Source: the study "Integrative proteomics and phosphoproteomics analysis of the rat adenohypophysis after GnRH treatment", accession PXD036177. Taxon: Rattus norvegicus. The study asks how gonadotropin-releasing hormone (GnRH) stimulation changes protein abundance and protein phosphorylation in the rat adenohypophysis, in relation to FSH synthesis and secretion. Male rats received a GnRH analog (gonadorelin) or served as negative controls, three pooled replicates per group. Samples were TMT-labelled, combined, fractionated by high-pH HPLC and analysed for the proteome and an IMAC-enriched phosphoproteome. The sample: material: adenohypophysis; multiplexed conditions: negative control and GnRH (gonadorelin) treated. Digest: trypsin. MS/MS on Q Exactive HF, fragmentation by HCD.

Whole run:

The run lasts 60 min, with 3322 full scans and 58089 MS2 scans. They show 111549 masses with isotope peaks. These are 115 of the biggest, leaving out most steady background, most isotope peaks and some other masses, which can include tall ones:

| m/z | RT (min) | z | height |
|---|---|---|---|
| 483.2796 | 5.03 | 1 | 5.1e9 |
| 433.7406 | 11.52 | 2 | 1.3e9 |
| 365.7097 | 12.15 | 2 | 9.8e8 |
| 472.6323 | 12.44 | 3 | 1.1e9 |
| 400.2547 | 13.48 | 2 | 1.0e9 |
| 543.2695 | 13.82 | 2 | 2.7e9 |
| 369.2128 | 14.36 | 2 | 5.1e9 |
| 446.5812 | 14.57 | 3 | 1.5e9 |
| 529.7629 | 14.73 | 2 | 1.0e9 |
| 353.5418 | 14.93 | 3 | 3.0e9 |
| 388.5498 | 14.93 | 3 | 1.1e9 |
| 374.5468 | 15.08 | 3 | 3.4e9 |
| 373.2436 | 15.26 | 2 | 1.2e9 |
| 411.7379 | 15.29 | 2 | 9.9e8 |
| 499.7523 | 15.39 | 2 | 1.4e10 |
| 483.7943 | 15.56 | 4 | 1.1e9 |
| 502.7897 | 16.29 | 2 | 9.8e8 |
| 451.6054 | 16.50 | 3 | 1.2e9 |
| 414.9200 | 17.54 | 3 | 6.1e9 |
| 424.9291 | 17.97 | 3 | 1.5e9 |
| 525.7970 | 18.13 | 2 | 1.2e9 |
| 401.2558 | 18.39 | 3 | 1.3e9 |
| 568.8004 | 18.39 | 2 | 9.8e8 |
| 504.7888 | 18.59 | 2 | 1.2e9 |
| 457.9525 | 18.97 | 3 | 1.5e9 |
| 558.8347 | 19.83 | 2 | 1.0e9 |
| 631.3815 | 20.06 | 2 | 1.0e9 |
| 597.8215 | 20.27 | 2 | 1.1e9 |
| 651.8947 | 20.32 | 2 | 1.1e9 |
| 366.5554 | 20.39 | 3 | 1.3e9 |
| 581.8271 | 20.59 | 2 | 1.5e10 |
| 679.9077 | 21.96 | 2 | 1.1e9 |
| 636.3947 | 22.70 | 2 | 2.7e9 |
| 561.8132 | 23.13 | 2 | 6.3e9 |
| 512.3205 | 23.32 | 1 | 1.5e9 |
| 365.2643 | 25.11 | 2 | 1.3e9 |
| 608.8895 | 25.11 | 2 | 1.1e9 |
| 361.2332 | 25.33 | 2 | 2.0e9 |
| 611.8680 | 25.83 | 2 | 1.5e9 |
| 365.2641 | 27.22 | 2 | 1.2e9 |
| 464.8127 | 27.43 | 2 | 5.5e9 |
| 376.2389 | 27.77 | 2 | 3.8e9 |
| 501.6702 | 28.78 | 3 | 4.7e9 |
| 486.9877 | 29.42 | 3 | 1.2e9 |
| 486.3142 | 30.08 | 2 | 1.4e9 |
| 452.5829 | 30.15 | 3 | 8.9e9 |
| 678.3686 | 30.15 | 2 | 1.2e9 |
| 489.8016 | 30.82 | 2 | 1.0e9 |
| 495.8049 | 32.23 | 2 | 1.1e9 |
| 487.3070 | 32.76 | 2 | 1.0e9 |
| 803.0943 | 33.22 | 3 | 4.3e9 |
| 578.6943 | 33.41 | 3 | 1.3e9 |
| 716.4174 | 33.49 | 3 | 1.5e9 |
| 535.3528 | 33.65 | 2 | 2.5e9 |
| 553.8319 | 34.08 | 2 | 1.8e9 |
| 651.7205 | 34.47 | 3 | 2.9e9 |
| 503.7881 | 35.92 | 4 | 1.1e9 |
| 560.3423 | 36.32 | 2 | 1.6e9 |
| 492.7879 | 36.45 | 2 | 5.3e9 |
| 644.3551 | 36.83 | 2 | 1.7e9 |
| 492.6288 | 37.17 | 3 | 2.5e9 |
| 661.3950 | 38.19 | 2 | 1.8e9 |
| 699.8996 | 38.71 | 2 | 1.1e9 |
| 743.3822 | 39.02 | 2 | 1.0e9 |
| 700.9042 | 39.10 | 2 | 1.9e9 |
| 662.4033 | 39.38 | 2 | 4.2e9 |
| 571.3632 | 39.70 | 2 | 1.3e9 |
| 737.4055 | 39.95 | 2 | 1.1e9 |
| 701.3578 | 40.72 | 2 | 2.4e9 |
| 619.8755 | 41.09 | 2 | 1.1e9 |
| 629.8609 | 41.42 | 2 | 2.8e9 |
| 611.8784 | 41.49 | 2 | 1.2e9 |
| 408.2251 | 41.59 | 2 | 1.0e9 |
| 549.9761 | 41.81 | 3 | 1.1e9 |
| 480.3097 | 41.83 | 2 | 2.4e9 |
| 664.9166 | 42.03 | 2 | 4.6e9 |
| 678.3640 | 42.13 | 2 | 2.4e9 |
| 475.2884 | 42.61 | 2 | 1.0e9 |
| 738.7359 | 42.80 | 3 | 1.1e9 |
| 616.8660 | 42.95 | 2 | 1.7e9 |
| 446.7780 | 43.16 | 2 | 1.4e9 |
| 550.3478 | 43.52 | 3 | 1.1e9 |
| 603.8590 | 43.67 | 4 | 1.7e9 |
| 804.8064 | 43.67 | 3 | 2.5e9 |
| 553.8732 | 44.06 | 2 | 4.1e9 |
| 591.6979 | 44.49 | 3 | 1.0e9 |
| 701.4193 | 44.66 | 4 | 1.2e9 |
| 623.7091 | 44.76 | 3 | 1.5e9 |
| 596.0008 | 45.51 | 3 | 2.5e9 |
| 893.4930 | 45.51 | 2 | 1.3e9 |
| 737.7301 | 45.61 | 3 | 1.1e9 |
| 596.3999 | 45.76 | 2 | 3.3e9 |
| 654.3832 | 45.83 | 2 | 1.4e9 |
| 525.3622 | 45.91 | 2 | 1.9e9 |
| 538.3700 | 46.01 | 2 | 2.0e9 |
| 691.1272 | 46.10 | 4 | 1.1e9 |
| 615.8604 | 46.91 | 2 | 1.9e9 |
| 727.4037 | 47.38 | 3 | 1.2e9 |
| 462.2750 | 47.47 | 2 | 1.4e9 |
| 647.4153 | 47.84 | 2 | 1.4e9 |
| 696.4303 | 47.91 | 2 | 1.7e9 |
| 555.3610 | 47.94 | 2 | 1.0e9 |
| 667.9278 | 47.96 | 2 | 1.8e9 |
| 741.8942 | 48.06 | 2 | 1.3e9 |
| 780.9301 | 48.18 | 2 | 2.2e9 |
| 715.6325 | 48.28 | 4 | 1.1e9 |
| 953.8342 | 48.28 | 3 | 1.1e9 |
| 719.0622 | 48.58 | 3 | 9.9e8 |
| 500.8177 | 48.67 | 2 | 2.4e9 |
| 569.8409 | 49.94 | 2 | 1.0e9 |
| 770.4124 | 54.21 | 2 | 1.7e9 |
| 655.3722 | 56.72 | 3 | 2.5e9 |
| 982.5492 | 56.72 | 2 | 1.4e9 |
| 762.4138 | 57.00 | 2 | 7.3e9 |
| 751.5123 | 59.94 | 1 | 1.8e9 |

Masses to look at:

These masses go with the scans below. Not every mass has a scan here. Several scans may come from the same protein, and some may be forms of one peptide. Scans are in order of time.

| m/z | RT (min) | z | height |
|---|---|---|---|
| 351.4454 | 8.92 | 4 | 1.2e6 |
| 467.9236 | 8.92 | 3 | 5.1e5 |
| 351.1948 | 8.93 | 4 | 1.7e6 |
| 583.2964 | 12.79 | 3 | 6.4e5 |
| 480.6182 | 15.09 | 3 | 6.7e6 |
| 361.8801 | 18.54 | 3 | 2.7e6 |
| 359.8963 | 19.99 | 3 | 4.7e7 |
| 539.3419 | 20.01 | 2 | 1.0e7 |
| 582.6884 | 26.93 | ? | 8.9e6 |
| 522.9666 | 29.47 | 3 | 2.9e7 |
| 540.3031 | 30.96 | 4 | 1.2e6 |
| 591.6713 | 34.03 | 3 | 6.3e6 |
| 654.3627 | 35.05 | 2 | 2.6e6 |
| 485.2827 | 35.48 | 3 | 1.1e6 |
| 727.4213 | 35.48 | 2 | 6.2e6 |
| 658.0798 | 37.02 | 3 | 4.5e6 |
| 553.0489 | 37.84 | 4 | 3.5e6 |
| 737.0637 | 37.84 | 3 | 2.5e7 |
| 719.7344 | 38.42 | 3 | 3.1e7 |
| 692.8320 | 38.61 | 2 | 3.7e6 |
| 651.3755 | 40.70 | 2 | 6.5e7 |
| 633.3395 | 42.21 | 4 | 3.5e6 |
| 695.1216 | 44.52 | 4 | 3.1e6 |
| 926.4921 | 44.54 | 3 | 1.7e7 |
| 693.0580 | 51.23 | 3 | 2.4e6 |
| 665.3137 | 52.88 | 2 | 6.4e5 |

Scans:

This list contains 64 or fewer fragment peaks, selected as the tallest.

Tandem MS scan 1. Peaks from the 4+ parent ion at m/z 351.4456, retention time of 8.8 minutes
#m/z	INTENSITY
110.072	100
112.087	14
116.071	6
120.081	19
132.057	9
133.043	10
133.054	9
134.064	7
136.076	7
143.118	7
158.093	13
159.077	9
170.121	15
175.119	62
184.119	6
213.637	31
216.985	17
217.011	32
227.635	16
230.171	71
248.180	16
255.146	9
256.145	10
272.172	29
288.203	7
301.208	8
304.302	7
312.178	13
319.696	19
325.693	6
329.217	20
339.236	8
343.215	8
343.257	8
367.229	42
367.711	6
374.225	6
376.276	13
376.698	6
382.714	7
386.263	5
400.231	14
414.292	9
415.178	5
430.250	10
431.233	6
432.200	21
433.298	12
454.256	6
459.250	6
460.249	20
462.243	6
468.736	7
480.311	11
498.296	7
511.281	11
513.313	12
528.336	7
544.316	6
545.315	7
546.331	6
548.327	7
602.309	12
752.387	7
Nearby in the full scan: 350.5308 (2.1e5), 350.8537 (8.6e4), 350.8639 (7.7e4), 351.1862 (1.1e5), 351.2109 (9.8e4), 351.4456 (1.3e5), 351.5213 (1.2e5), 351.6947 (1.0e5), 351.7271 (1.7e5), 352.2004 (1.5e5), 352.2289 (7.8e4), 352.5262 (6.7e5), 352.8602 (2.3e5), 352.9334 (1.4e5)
Shortlist:
1. [TMT6plex]-HVGDGGHIQPR picked at isotope +1, probability 99%
Assignments: immonium H (110.07) | immonium R-NH3 (112.09) | y1-NH3+ (158.09) | y1+ (175.12) | b1++ (184.12) | intact tag (230.17) | y2-NH3+ (255.15) | y2+ (272.17) | y5++ (325.69) | a1+ (339.24) | b1+ (367.23) | b6++ (376.70) | y7++ (382.71) | y3+ (400.23) | y9++ (468.74) | y4+ (513.31) | b6+ (752.39)

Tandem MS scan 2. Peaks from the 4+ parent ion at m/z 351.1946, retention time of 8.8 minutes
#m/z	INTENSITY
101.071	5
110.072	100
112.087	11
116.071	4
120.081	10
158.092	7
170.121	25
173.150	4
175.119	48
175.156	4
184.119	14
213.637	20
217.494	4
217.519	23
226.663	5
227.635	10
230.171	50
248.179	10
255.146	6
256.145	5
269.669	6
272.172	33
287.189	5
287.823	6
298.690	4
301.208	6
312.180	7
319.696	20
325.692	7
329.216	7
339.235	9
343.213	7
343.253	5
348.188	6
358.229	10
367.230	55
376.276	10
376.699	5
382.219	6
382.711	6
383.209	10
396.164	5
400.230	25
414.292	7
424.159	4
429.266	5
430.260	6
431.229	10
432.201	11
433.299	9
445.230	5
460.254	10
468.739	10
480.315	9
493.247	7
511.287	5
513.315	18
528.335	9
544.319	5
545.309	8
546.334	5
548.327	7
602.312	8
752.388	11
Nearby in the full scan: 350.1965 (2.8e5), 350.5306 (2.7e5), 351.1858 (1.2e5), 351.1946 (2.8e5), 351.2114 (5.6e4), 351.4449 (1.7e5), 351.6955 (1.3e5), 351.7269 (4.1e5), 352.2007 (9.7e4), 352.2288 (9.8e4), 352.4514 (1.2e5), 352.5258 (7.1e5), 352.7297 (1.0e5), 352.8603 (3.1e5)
Shortlist:
1. [TMT6plex]-HVGDGGHIQPR, probability 99%
Assignments: immonium Q (101.07) | immonium H (110.07) | immonium R-NH3 (112.09) | y1-NH3+ (158.09) | y1+ (175.12) | b1++ (184.12) | intact tag (230.17) | y2-NH3+ (255.15) | y2+ (272.17) | y5++ (325.69) | a1+ (339.24) | b5++ (348.19) | b1+ (367.23) | b6++ (376.70) | y3-H2O+ (382.22) | y7++ (382.71) | y3-NH3+ (383.21) | y3+ (400.23) | b7++ (445.23) | y9++ (468.74) | y4+ (513.32) | b6+ (752.39)

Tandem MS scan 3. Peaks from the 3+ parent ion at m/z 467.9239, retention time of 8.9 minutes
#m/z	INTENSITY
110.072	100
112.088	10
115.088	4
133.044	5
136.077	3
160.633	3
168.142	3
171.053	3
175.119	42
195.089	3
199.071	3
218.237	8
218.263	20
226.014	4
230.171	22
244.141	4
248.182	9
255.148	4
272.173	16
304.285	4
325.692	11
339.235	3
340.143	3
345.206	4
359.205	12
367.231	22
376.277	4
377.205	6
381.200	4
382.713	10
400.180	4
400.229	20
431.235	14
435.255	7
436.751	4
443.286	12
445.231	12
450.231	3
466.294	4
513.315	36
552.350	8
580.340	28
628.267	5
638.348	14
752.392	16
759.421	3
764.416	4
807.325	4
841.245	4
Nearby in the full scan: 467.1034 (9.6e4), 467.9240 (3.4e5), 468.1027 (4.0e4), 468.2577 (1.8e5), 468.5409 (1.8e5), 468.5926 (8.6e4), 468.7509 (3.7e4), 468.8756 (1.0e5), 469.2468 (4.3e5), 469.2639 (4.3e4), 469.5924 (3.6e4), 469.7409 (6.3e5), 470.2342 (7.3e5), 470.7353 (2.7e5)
Same neutral mass as scan 2, at another charge and at about the same time. The peaks in common include scan 2's b6+, b7++, y1+, y2+, y3+, y4+, y5++ and y7++.
Shortlist:
1. [TMT6plex]-HVGDGGHIQPR, probability 99%
Assignments: immonium H (110.07) | immonium R-NH3 (112.09) | y1+ (175.12) | int(GH) (195.09) | intact tag (230.17) | y2-NH3+ (255.15) | y2+ (272.17) | y5++ (325.69) | a1+ (339.24) | b1+ (367.23) | y7++ (382.71) | y3+ (400.23) | b7++ (445.23) | b2+ (466.29) | y4+ (513.32) | b4+ (638.35) | b6+ (752.39) | y7+ (764.42)

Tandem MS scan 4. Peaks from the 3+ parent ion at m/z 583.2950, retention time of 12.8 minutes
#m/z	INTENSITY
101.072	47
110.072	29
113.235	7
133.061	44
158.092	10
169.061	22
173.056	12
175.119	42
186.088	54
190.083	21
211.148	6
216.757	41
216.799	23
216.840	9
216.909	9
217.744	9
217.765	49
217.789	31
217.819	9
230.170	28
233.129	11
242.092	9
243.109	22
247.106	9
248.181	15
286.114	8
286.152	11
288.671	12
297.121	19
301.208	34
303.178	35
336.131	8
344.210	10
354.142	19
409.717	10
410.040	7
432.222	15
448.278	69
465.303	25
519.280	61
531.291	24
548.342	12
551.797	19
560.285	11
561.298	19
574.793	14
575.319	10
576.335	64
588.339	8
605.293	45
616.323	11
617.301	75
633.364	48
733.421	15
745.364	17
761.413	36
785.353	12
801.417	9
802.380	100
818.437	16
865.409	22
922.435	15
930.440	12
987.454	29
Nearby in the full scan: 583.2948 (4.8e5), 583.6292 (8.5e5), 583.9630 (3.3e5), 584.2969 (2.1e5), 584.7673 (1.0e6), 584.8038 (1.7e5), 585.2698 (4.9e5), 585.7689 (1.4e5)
Shortlist:
1. [TMT6plex]-AFQGQGQGQGQEQR, probability 99%
Assignments: immonium Q (101.07) | y1-NH3+ (158.09) | y1+ (175.12) | int(QG) (186.09) | intact tag (230.17) | int(GQG) (243.11) | y2-NH3+ (286.15) | b1+ (301.21) | y2+ (303.18) | y3+ (432.22) | b2+ (448.28) | a3+ (548.34) | y4+ (560.29) | b3+ (576.34) | b4-NH3+ (616.32) | y5+ (617.30) | b4+ (633.36) | a5+ (733.42) | y6+ (745.36) | b5+ (761.41) | y7-NH3+ (785.35) | b6-NH3+ (801.42) | y7+ (802.38) | b6+ (818.44) | y8+ (930.44) | y9+ (987.45)

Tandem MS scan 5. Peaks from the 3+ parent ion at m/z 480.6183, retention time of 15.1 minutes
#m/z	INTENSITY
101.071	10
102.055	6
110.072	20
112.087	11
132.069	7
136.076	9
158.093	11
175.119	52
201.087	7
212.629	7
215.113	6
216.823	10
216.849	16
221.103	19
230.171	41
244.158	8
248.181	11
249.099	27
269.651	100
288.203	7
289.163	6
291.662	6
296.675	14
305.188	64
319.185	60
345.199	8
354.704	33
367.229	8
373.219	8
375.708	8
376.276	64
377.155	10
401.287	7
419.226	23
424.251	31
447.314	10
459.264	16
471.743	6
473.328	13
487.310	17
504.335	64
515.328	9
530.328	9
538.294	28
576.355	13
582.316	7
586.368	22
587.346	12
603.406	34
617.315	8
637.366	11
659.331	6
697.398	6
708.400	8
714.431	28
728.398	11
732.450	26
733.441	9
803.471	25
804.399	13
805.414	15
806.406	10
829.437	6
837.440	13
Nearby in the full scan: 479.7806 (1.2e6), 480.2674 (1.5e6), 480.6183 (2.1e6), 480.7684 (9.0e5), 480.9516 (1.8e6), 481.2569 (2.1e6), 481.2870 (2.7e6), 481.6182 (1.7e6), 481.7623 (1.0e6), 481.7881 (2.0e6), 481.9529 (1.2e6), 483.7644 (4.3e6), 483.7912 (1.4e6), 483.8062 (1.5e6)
Shortlist:
1. [TMT6plex]-GHNVAEVQK[TMT6plex], probability 99%
Assignments: immonium Q (101.07) | immonium E (102.06) | immonium H (110.07) | int(AE) (201.09) | b2++ (212.63) | intact tag (230.17) | y2-NH3++ (244.16) | b3++ (269.65) | b4++ (319.19) | b5++ (354.70) | y1+ (376.28) | b6++ (419.23) | b2+ (424.25) | y2-NH3+ (487.31) | y2+ (504.34) | b3+ (538.29) | y3+ (603.41) | b4+ (637.37) | b5+ (708.40) | y4-H2O+ (714.43) | y4+ (732.45) | b6+ (837.44)

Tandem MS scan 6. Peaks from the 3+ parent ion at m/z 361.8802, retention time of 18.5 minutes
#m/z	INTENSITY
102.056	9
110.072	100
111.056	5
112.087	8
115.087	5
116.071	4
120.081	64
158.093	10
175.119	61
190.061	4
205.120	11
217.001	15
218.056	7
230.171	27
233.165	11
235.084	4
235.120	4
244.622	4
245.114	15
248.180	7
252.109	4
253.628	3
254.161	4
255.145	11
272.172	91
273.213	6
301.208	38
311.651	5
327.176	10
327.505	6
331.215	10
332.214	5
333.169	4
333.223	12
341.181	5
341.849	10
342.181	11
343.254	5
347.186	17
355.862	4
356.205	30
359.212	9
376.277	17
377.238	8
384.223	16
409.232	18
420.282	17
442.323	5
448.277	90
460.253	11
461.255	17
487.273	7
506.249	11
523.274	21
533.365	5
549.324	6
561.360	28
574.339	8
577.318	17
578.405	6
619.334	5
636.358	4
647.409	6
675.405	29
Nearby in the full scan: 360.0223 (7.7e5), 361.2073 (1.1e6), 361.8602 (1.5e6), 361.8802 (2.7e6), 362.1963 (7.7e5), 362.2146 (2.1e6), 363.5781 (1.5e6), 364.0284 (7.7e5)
Shortlist:
1. [TMT6plex]-AFLNHPR, probability 99%
Assignments: immonium H (110.07) | immonium R-NH3 (112.09) | immonium F (120.08) | y1-NH3+ (158.09) | y1+ (175.12) | y3++ (205.12) | intact tag (230.17) | int(HP) (235.12) | int(NH) (252.11) | y4-NH3++ (253.63) | y2-H2O+ (254.16) | y2-NH3+ (255.15) | y2+ (272.17) | a1+ (273.21) | b1+ (301.21) | parent-NH3+++ (356.21) | y3+ (409.23) | a2+ (420.28) | b2+ (448.28) | y4-NH3+ (506.25) | y4+ (523.27) | a3+ (533.37) | b3+ (561.36) | y5-NH3+ (619.33) | y5+ (636.36) | a4+ (647.41) | b4+ (675.41)

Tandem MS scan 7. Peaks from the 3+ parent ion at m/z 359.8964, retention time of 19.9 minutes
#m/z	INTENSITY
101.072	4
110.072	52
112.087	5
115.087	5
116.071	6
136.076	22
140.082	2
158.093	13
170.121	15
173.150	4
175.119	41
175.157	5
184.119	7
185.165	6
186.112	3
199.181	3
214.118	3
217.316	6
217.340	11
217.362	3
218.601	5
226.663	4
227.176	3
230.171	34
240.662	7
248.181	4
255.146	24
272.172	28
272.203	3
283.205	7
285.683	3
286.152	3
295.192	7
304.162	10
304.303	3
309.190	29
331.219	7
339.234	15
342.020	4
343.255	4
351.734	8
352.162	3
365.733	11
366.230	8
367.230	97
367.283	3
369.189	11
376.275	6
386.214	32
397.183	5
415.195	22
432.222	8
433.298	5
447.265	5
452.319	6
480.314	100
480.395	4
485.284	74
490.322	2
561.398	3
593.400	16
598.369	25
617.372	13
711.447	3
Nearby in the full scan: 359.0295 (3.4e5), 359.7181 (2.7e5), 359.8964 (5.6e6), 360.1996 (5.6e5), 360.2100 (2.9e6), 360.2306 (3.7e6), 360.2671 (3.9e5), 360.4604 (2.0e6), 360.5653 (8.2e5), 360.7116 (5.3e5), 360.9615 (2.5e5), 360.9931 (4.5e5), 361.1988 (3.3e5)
Shortlist:
1. [TMT6plex]-HLLVNPR, probability 99%
Assignments: immonium H (110.07) | immonium R-NH3 (112.09) | y1-NH3+ (158.09) | y1+ (175.12) | b1++ (184.12) | int(LL-CO) (199.18) | int(VN) (214.12) | int(LL) (227.18) | intact tag (230.17) | b2++ (240.66) | y2-NH3+ (255.15) | y2+ (272.17) | a1+ (339.23) | b1+ (367.23) | y3-NH3+ (369.19) | y3+ (386.21) | a2+ (452.32) | b2+ (480.31) | y4+ (485.28) | b3+ (593.40) | y5+ (598.37) | y6+ (711.45)

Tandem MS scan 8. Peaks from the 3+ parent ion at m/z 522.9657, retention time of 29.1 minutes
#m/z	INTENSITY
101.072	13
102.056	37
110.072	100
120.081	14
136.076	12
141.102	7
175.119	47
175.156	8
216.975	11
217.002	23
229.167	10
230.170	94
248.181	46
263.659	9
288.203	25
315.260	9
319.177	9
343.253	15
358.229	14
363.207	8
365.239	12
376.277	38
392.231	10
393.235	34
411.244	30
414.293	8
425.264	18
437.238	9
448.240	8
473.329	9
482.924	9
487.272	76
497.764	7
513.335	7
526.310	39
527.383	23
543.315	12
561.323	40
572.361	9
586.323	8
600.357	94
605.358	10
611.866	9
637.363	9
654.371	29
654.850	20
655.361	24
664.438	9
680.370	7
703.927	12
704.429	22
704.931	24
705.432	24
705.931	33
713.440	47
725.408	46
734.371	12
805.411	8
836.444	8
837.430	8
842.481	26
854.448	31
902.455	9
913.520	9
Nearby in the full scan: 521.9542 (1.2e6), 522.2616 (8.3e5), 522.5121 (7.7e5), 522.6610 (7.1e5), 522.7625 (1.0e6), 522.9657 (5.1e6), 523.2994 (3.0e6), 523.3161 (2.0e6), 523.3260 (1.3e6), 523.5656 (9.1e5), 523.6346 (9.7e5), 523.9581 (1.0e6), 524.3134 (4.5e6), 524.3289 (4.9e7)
Shortlist:
1. [TMT6plex]-QELLEAQTHIR, probability 99%
Assignments: immonium Q (101.07) | immonium E (102.06) | immonium H (110.07) | y1+ (175.12) | intact tag (230.17) | y4++ (263.66) | y2+ (288.20) | y5-NH3++ (319.18) | b1+ (358.23) | y6++ (363.21) | y3+ (425.26) | b2+ (487.27) | y4+ (526.31) | a3+ (572.36) | b3+ (600.36) | y5+ (654.37) | b4+ (713.44) | y6+ (725.41) | y7-H2O+ (836.44) | y7-NH3+ (837.43) | b5+ (842.48) | y7+ (854.45) | b6+ (913.52)

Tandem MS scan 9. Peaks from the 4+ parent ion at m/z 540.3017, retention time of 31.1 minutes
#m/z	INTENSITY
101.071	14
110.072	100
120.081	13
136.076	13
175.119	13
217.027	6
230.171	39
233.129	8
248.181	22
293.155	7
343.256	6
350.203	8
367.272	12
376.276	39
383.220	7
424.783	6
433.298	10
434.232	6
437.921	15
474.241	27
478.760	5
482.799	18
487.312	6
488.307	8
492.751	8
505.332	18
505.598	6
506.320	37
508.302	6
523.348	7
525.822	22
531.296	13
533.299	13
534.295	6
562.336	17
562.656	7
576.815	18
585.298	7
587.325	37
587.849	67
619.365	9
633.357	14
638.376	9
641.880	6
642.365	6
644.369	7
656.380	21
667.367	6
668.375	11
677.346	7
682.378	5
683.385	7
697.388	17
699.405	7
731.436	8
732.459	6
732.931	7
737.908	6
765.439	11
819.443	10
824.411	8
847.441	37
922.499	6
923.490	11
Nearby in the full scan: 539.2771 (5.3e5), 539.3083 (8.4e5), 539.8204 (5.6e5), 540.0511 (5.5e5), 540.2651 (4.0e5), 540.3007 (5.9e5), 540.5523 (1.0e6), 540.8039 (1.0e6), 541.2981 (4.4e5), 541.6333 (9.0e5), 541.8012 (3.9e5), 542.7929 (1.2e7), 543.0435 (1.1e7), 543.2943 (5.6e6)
Shortlist:
1. [TMT6plex]-EDLPYHYYDK[TMT6plex]K[TMT6plex], probability 99%
Assignments: immonium H (110.07) | immonium Y (136.08) | intact tag (230.17) | y2++ (367.27) | y1+ (376.28) | y3++ (424.78) | y6+++ (437.92) | b2+ (474.24) | b6++ (492.75) | y4++ (506.32) | b3+ (587.33) | y5++ (587.85) | y6++ (656.38) | y7++ (737.91) | a5+ (819.44) | b5+ (847.44)

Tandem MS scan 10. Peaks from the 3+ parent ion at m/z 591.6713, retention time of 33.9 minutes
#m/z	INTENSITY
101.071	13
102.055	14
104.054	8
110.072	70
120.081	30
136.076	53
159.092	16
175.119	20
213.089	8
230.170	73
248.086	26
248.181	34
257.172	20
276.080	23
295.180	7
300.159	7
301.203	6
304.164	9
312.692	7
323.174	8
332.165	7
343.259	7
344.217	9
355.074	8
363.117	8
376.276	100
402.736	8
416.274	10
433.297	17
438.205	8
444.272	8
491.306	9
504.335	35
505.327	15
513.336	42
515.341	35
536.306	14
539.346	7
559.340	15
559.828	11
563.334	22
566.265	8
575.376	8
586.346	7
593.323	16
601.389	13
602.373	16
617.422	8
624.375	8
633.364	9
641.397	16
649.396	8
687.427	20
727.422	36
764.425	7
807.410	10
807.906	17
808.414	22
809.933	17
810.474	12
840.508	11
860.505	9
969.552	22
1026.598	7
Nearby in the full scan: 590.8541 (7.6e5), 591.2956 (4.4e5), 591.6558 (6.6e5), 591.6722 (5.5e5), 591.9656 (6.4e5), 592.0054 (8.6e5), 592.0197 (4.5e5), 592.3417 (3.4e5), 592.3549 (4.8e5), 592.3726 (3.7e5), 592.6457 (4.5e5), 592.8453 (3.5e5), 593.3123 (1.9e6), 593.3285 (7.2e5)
Shortlist:
1. [TMT6plex]-SVVPDLEYQHK[TMT6plex], probability 99%
Assignments: immonium Q (101.07) | immonium E (102.06) | immonium H (110.07) | immonium Y (136.08) | intact tag (230.17) | y2++ (257.17) | y3-NH3++ (312.69) | y1+ (376.28) | y4++ (402.74) | b2+ (416.27) | y2+ (513.34) | b3+ (515.34) | y3-NH3+ (624.38) | y3+ (641.40) | b5+ (727.42) | b6+ (840.51) | b7+ (969.55)

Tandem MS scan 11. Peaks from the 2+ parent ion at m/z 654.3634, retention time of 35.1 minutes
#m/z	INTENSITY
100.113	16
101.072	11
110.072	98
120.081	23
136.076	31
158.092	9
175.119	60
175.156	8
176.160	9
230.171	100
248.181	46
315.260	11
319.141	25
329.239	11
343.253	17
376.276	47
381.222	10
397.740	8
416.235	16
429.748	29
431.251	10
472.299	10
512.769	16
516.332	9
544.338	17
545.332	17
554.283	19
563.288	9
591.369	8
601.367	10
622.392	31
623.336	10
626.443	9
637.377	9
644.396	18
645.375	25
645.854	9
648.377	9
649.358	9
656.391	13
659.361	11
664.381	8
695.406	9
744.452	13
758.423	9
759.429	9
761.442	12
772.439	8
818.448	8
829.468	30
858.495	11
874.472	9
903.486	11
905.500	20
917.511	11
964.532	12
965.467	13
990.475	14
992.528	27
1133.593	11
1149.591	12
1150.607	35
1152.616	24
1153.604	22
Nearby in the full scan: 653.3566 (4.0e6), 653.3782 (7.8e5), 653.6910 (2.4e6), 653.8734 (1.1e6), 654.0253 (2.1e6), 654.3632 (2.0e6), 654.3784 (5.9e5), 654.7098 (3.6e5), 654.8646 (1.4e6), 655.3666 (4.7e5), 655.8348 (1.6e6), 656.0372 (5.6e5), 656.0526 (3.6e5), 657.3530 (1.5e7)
Shortlist:
1. [TMT6plex]-IEQFASVER, probability 99%
Assignments: immonium Q (101.07) | immonium F (120.08) | y1-NH3+ (158.09) | y1+ (175.12) | intact tag (230.17) | a1+ (315.26) | b1+ (343.25) | b2+ (472.30) | parent-NH3++ (645.85) | b5+ (818.45) | b6+ (905.50) | y8+ (965.47) | b8+ (1133.59)

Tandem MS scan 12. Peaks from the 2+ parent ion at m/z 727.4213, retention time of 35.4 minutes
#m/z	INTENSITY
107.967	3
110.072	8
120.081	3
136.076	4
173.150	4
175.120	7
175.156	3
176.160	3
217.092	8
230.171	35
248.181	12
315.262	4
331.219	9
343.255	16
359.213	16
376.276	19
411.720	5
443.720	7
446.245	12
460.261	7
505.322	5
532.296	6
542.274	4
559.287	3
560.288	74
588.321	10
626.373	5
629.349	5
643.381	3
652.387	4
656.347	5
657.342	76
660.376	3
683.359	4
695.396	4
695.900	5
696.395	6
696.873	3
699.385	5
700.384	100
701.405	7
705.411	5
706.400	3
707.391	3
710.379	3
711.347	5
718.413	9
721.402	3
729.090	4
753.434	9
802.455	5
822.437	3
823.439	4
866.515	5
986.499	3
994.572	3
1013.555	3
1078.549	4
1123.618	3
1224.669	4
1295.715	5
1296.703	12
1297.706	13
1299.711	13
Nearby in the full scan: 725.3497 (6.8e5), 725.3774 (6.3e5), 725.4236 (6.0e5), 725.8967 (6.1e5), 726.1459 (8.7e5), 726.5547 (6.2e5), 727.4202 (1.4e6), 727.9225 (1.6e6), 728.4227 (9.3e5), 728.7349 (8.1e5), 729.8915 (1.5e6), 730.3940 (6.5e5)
Shortlist:
1. [TMT6plex]-TEQLTFEK[TMT6plex], probability 99%
Assignments: immonium F (120.08) | intact tag (230.17) | b1+ (331.22) | y1+ (376.28) | b2+ (460.26) | y2+ (505.32) | b3+ (588.32) | y3+ (652.39) | b4+ (701.41) | parent-H2O++ (718.41) | y4+ (753.43) | b5+ (802.46) | y5+ (866.52) | y6+ (994.57) | b7+ (1078.55) | y7+ (1123.62)

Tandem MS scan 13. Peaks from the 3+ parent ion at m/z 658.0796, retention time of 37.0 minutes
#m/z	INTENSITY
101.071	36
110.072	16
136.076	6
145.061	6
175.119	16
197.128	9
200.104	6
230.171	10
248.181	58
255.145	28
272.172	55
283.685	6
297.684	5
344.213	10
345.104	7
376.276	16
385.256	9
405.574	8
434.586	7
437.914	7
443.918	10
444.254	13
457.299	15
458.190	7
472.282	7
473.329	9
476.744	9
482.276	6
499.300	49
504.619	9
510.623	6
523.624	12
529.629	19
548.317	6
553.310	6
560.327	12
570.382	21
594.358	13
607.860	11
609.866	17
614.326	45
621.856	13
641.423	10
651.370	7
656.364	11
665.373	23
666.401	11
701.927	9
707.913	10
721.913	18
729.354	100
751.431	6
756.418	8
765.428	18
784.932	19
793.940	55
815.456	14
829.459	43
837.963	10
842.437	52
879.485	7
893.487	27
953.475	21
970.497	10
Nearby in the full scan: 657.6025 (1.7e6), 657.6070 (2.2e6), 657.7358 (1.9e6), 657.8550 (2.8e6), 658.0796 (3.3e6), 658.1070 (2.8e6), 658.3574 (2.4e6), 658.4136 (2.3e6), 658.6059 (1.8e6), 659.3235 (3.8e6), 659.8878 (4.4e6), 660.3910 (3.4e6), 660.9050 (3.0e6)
Shortlist:
1. [TMT6plex]-K[TMT6plex]PFSSNVIAPPK[TMT6plex], probability 90%
Assignments: intact tag (230.17) | y1+ (376.28) | y2+ (473.33) | b6++ (560.33) | y3+ (570.38) | b7++ (609.87) | y4+ (641.42) | b9++ (701.93)

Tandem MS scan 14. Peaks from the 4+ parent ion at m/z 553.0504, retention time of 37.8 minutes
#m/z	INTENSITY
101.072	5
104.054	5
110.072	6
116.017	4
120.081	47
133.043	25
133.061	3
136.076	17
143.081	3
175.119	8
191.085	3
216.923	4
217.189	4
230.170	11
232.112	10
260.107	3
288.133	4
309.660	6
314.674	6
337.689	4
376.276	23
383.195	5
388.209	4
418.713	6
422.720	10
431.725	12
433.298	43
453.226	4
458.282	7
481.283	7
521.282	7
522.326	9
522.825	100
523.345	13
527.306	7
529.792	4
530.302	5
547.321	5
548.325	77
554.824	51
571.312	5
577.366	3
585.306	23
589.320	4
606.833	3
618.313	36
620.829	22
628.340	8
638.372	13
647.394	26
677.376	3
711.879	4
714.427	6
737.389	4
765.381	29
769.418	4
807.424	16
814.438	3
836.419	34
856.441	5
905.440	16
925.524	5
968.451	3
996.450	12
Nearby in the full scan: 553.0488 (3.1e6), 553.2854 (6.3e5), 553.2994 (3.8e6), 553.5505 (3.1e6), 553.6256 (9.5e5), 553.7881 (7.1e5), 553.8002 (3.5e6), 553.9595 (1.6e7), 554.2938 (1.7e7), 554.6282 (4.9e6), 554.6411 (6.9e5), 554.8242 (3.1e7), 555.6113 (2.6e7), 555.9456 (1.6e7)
Shortlist:
1. [TMT6plex]-RPTQAEEQALSMDFK[TMT6plex], probability 99%
Assignments: immonium Q (101.07) | immonium M (104.05) | immonium F (120.08) | intact tag (230.17) | y1+ (376.28) | b7++ (521.28) | y2+ (523.35) | b8++ (585.31) | b9++ (620.83) | y3+ (638.37) | b10++ (677.38) | b11-H2O++ (711.88) | y4+ (769.42) | y5+ (856.44)

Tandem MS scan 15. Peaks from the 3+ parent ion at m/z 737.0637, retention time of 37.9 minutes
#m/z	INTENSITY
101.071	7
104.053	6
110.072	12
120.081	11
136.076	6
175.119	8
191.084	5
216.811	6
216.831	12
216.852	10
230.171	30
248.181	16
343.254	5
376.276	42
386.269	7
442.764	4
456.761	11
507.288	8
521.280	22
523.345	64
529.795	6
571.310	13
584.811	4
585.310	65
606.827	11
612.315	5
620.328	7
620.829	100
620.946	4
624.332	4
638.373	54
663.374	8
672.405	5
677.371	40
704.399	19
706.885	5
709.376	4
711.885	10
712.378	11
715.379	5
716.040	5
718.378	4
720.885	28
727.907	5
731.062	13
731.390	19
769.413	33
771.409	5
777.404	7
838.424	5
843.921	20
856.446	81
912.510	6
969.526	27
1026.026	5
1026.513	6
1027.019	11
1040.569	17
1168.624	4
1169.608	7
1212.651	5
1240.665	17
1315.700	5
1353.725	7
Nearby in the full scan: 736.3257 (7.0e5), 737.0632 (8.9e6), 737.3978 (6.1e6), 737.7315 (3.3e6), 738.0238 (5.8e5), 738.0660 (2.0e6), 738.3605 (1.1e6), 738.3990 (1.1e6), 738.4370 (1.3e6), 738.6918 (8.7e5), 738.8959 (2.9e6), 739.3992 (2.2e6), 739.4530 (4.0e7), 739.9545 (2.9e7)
Same neutral mass as scan 14, in a different charge state and at about the same time. Recurring here: scan 14's b8++, b9++, b10++, y1+, y2+, y3+, y4+ and y5+.
Shortlist:
1. [TMT6plex]-RPTQAEEQALSMDFK[TMT6plex], probability 99%
Assignments: immonium Q (101.07) | immonium M (104.05) | immonium F (120.08) | intact tag (230.17) | y1+ (376.28) | b1+ (386.27) | b6++ (456.76) | b7++ (521.28) | y2+ (523.35) | y8++ (584.81) | b8++ (585.31) | b9-NH3++ (612.32) | b9++ (620.83) | y3+ (638.37) | b10++ (677.37) | b11-H2O++ (711.89) | b11-NH3++ (712.38) | b11++ (720.89) | parent-H2O+++ (731.06) | parent-NH3+++ (731.39) | y4+ (769.41) | b12-H2O++ (777.40) | b13++ (843.92) | y5+ (856.45) | b6+ (912.51) | y6+ (969.53) | y7+ (1040.57) | y8+ (1168.62) | b8+ (1169.61) | b10+ (1353.73)

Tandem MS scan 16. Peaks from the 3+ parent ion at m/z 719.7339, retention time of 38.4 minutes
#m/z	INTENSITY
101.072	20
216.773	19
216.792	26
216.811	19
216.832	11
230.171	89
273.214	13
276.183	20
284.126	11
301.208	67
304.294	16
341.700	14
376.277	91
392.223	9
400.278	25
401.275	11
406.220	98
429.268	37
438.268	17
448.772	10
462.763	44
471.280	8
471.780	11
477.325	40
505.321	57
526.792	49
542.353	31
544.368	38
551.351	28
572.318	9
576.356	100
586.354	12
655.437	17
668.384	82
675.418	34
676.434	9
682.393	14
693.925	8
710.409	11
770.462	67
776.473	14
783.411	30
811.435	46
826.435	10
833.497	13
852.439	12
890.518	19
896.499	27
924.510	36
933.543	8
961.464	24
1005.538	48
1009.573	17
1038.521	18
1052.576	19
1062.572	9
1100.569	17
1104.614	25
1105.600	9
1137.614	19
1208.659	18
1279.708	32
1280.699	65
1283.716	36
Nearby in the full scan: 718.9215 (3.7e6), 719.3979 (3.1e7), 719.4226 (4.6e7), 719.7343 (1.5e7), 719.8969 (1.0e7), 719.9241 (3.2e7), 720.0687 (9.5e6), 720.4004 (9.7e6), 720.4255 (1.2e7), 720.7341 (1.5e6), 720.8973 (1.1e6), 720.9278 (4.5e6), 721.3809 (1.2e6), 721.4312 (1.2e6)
Shortlist: no reliable match
Several fragments fit a peptide of similar m/z: [TMT6plex]-AQLLDYEK[TMT6plex], charge 2, m/z 719.42; its peaks: y1+ (376.28) | b2+ (429.27) | y2+ (505.32) | b3+ (542.35) | b4+ (655.44) | y3+ (668.38) | b5+ (770.46) | y4+ (783.41) | y5+ (896.50) | y6+ (1009.57) | b7+ (1062.57)

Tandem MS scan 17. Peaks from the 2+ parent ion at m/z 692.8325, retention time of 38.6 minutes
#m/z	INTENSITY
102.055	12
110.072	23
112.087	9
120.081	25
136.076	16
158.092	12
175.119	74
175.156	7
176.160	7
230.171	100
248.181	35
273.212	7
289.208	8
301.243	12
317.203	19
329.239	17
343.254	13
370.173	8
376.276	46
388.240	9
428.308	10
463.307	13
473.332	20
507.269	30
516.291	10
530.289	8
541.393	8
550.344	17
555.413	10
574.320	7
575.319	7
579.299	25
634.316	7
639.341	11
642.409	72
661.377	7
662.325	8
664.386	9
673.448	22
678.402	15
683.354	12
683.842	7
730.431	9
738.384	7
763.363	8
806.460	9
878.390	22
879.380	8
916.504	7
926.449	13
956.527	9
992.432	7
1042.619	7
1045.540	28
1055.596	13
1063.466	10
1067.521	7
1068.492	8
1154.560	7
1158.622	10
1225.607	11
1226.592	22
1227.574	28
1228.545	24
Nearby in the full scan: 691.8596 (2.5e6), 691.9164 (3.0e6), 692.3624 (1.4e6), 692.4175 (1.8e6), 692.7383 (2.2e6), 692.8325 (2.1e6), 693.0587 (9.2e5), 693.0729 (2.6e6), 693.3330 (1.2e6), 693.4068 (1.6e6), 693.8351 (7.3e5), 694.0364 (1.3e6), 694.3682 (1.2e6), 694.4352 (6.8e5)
Shortlist:
1. [TMT6plex]-SWMEDNAFR, probability 99%
Assignments: immonium E (102.06) | immonium R-NH3 (112.09) | immonium F (120.08) | y1-NH3+ (158.09) | y1+ (175.12) | intact tag (230.17) | a1+ (289.21) | b1+ (317.20) | y4+ (507.27) | b3+ (634.32) | b4+ (763.36) | b5+ (878.39) | b6+ (992.43) | b7+ (1063.47)

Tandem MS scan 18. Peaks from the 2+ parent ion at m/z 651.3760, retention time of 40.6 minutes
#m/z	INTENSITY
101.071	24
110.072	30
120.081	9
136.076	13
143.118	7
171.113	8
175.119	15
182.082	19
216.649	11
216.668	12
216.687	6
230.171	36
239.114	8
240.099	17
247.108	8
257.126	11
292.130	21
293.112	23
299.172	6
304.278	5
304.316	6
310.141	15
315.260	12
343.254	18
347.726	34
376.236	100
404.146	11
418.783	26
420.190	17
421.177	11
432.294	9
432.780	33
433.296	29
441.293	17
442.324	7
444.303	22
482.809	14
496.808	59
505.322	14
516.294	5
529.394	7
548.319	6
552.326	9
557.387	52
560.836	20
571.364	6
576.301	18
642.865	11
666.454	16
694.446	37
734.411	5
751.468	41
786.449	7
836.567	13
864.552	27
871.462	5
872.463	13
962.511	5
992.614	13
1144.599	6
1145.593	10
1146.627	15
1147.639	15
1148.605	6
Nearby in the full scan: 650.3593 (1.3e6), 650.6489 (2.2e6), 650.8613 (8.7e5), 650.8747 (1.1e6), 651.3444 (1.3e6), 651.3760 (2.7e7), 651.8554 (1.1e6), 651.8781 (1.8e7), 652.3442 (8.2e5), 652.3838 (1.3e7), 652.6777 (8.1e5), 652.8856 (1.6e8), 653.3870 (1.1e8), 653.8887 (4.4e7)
Shortlist:
1. [TMT6plex]-LTLHGLQQY, probability 99%
Assignments: immonium Q (101.07) | immonium H (110.07) | immonium Y (136.08) | int(GL-CO) (143.12) | int(GL) (171.11) | y1+ (182.08) | intact tag (230.17) | int(QQ) (257.13) | y2-H2O+ (292.13) | y2-NH3+ (293.11) | int(GLQ) (299.17) | y2+ (310.14) | a1+ (315.26) | b1+ (343.25) | b4++ (347.73) | b5++ (376.24) | y3-H2O+ (420.19) | y3-NH3+ (421.18) | b6++ (432.78) | b2+ (444.30) | b7++ (496.81) | a3+ (529.39) | b8-NH3++ (552.33) | b3+ (557.39) | b8++ (560.84) | parent-NH3++ (642.87) | a4+ (666.45) | b4+ (694.45) | b5+ (751.47) | b6+ (864.55) | b7+ (992.61)

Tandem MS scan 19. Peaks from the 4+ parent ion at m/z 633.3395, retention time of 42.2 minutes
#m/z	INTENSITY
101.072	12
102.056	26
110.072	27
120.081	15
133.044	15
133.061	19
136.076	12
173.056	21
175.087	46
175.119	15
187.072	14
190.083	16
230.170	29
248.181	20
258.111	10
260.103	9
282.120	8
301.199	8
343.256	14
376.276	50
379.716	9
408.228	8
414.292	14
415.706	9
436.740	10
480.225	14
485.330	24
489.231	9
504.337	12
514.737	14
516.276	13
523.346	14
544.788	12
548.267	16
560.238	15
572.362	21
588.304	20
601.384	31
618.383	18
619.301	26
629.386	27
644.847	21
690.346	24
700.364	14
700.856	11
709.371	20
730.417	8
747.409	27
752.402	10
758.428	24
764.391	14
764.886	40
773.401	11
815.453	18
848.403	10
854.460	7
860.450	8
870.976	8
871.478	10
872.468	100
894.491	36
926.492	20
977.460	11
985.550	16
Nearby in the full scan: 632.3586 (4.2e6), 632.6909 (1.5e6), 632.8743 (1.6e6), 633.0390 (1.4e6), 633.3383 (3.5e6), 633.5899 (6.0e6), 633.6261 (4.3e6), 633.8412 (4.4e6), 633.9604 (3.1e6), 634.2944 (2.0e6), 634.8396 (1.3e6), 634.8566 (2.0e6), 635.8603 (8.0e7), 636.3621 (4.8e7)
Shortlist:
1. [TMT6plex]-LAASGEGGLQELSGHFENQK[TMT6plex], probability 99%
Assignments: immonium Q (101.07) | immonium E (102.06) | immonium H (110.07) | immonium F (120.08) | int(GE) (187.07) | intact tag (230.17) | int(QE) (258.11) | int(SGH) (282.12) | b1+ (343.26) | y1+ (376.28) | b2+ (414.29) | b3+ (485.33) | y2+ (504.34) | y6++ (516.28) | y7++ (544.79) | b4+ (572.36) | y8++ (588.30) | y3+ (618.38) | b5+ (629.39) | y9++ (644.85) | y10-H2O++ (700.36) | y10-NH3++ (700.86) | y10++ (709.37) | b6+ (758.43) | y11-H2O++ (764.39) | y11-NH3++ (764.89) | y11++ (773.40) | b7+ (815.45) | b8-H2O+ (854.46) | b8+ (872.47) | y5+ (894.49) | b9+ (985.55)

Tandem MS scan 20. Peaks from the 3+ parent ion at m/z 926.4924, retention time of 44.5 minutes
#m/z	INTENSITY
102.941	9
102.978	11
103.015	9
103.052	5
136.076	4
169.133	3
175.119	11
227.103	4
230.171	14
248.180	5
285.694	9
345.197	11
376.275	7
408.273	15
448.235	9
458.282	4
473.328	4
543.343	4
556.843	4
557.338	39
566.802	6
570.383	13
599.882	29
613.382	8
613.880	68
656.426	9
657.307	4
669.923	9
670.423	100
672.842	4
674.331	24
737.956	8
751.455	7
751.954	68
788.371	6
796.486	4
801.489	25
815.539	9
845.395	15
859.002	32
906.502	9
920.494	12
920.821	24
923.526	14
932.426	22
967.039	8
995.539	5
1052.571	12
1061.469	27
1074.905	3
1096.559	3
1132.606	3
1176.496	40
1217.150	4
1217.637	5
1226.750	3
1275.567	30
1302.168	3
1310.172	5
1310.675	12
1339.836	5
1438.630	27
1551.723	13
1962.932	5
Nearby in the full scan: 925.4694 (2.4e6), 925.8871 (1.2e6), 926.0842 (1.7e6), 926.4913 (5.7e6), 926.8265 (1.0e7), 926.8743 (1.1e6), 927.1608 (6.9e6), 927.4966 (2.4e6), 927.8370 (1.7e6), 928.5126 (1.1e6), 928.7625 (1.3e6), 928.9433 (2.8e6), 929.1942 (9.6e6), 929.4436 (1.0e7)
Shortlist:
1. [TMT6plex]-DLK[TMT6plex]PSNILYVDESGNPEC[Carbamidomethyl]LR, probability 99%
Assignments: immonium Y (136.08) | y1+ (175.12) | int(PE) (227.10) | intact tag (230.17) | b1+ (345.20) | b3++ (408.27) | y3+ (448.24) | b2+ (458.28) | b6++ (557.34) | b7++ (613.88) | y5-NH3+ (657.31) | b8++ (670.42) | y5+ (674.33) | b9++ (751.95) | y6+ (788.37) | b10++ (801.49) | b3+ (815.54) | y7+ (845.40) | b11++ (859.00) | parent-H2O+++ (920.49) | parent-NH3+++ (920.82) | b12++ (923.53) | y8+ (932.43) | b13++ (967.04) | b15++ (1052.57) | y9+ (1061.47) | y10+ (1176.50) | b7+ (1226.75) | y11+ (1275.57) | b19++ (1302.17) | b8+ (1339.84) | y12+ (1438.63) | y13+ (1551.72) | y17+ (1962.93)

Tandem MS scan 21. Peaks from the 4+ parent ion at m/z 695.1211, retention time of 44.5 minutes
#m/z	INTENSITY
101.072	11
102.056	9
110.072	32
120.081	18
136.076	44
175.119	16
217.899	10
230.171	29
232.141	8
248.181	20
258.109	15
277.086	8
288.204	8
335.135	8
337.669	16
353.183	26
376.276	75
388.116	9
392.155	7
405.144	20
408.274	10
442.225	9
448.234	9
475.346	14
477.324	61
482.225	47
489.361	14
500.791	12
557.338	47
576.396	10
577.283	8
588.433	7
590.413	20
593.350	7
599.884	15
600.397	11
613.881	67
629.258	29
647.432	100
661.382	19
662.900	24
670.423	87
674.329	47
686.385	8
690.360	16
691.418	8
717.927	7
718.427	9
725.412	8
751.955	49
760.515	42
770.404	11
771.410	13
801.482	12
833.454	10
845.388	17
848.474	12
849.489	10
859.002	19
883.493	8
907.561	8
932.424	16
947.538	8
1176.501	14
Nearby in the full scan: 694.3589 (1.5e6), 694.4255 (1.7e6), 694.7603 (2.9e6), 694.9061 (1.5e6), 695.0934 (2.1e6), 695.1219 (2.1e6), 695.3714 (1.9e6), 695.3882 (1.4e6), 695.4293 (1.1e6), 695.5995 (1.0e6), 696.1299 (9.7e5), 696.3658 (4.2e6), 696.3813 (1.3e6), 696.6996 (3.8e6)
The same neutral mass as scan 20, at another charge and at about the same time. Recurring here: that scan's b10++, b11++, y1+, y3+, y5+, y7+, y8+ and y10+.
Shortlist:
1. [TMT6plex]-DLK[TMT6plex]PSNILYVDESGNPEC[Carbamidomethyl]LR, probability 99%
Assignments: immonium E (102.06) | immonium Y (136.08) | y1+ (175.12) | intact tag (230.17) | y2+ (288.20) | y5++ (337.67) | b3++ (408.27) | y3+ (448.23) | b6++ (557.34) | y4+ (577.28) | b7++ (613.88) | b8++ (670.42) | y5+ (674.33) | b9++ (751.96) | b10++ (801.48) | y7+ (845.39) | b11++ (859.00) | y8+ (932.42) | y10+ (1176.50)

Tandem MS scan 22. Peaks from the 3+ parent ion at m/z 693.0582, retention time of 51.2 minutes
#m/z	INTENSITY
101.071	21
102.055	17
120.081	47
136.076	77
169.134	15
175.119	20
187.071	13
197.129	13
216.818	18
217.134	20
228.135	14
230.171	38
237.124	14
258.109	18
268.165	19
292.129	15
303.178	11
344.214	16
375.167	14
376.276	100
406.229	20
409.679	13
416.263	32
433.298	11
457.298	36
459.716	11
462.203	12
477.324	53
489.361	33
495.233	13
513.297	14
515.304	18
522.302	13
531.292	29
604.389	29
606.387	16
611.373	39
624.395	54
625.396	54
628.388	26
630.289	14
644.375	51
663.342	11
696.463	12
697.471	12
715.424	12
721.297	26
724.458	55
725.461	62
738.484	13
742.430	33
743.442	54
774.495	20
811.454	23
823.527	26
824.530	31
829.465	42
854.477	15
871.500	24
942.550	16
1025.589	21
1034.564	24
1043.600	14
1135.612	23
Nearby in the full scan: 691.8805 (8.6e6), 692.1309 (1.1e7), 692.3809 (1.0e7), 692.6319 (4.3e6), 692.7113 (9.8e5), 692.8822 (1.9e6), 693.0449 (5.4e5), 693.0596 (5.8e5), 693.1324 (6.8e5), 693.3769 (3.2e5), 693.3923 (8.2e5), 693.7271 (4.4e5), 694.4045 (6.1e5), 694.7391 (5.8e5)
Shortlist:
1. [TMT6plex]-LDGLNSLTYQVLDIQR, probability 99%
Assignments: immonium Q (101.07) | immonium Y (136.08) | y1+ (175.12) | intact tag (230.17) | y2+ (303.18) | y3+ (416.26) | b3+ (515.30) | y4+ (531.29) | b4+ (628.39) | y5+ (644.38) | b5+ (742.43) | y6+ (743.44) | b6-H2O+ (811.45) | b6+ (829.47) | y7-NH3+ (854.48) | y7+ (871.50) | b7+ (942.55) | b8-H2O+ (1025.59) | y8+ (1034.56) | b8+ (1043.60) | y9+ (1135.61)
Probably mixed in: [TMT6plex]-NLPGLVQEGEPFSEEATLFTK[TMT6plex], charge 4, m/z 691.88; its peaks: y1+ (376.28) | b2+ (457.30) | y2+ (477.32) | b4+ (611.37) | y3+ (624.40) | b5+ (724.46) | b6+ (823.53)

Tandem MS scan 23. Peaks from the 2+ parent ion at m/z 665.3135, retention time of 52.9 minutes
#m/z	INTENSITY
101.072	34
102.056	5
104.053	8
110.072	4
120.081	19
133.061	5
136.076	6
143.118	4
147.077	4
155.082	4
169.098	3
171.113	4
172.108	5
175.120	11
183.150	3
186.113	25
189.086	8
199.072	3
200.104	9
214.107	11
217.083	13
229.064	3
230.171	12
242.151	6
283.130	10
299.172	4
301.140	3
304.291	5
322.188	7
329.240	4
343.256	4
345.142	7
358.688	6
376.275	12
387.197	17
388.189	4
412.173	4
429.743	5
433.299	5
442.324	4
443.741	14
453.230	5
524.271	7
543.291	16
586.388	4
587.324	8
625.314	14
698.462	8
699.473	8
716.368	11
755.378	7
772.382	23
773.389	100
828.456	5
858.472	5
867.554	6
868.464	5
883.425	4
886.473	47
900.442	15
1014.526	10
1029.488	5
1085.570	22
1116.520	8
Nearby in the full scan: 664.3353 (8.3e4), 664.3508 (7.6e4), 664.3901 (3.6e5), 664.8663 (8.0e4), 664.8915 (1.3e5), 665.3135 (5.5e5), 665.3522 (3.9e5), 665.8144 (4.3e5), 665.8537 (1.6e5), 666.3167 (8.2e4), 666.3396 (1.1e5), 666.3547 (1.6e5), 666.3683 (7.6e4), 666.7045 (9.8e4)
Shortlist: none found

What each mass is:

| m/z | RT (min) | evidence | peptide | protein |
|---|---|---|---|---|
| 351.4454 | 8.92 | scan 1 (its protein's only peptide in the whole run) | [TMT6plex]-HVGDGGHIQPR picked at isotope +1 | Ndufb2 (rests on one peptide) |
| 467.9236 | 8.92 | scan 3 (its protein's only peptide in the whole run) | [TMT6plex]-HVGDGGHIQPR | Ndufb2 (rests on one peptide) |
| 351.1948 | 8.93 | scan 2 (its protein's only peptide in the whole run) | [TMT6plex]-HVGDGGHIQPR | Ndufb2 (rests on one peptide) |
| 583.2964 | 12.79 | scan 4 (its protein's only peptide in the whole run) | [TMT6plex]-AFQGQGQGQGQEQR | Ssh3 (rests on one peptide) |
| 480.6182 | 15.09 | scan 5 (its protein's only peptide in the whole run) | [TMT6plex]-GHNVAEVQK[TMT6plex] | Slit2 (rests on one peptide) |
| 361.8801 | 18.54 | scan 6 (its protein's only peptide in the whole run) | [TMT6plex]-AFLNHPR | Tspyl2 (rests on one peptide) |
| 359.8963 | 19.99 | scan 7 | [TMT6plex]-HLLVNPR | Actr10 |
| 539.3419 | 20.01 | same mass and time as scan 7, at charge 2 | [TMT6plex]-HLLVNPR | Actr10 |
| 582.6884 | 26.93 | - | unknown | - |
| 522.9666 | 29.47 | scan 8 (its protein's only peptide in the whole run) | [TMT6plex]-QELLEAQTHIR | Dhrs11 (rests on one peptide) |
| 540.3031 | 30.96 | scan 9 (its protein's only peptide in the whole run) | [TMT6plex]-EDLPYHYYDK[TMT6plex]K[TMT6plex] | St8sia3 (rests on one peptide) |
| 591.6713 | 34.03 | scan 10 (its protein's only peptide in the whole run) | [TMT6plex]-SVVPDLEYQHK[TMT6plex] | Hepacam2 (rests on one peptide) |
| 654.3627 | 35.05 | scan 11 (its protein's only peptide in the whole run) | [TMT6plex]-IEQFASVER | Fhip1a (rests on one peptide) |
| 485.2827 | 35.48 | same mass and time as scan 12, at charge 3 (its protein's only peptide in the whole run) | [TMT6plex]-TEQLTFEK[TMT6plex] | Dusp12 (rests on one peptide) |
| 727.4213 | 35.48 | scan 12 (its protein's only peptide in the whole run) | [TMT6plex]-TEQLTFEK[TMT6plex] | Dusp12 (rests on one peptide) |
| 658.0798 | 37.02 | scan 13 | [TMT6plex]-K[TMT6plex]PFSSNVIAPPK[TMT6plex] | Cpeb3 |
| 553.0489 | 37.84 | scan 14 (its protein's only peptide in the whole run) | [TMT6plex]-RPTQAEEQALSMDFK[TMT6plex] | Cyb561 (rests on one peptide) |
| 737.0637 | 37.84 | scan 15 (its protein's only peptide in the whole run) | [TMT6plex]-RPTQAEEQALSMDFK[TMT6plex] | Cyb561 (rests on one peptide) |
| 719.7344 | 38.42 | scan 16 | unknown | - |
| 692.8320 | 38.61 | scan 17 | [TMT6plex]-SWMEDNAFR | Cpeb3 |
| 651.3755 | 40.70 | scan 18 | [TMT6plex]-LTLHGLQQY | Ddx39b (or a close relative) |
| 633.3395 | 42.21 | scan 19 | [TMT6plex]-LAASGEGGLQELSGHFENQK[TMT6plex] | Dbn1 |
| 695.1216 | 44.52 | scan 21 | [TMT6plex]-DLK[TMT6plex]PSNILYVDESGNPEC[Carbamidomethyl]LR | Rps6ka1 |
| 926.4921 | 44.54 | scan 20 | [TMT6plex]-DLK[TMT6plex]PSNILYVDESGNPEC[Carbamidomethyl]LR | Rps6ka1 |
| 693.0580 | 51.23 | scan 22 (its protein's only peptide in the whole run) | [TMT6plex]-LDGLNSLTYQVLDIQR | beta1-4GT (rests on one peptide) |
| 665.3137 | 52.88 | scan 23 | unknown | - |

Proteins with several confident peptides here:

- Scans 13 and 17: 2 peptides of Cytoplasmic polyadenylation element binding protein 3 (Cpeb3, D4AD99). These scans cover residues 358-369 and 380-388 of its 779 residues.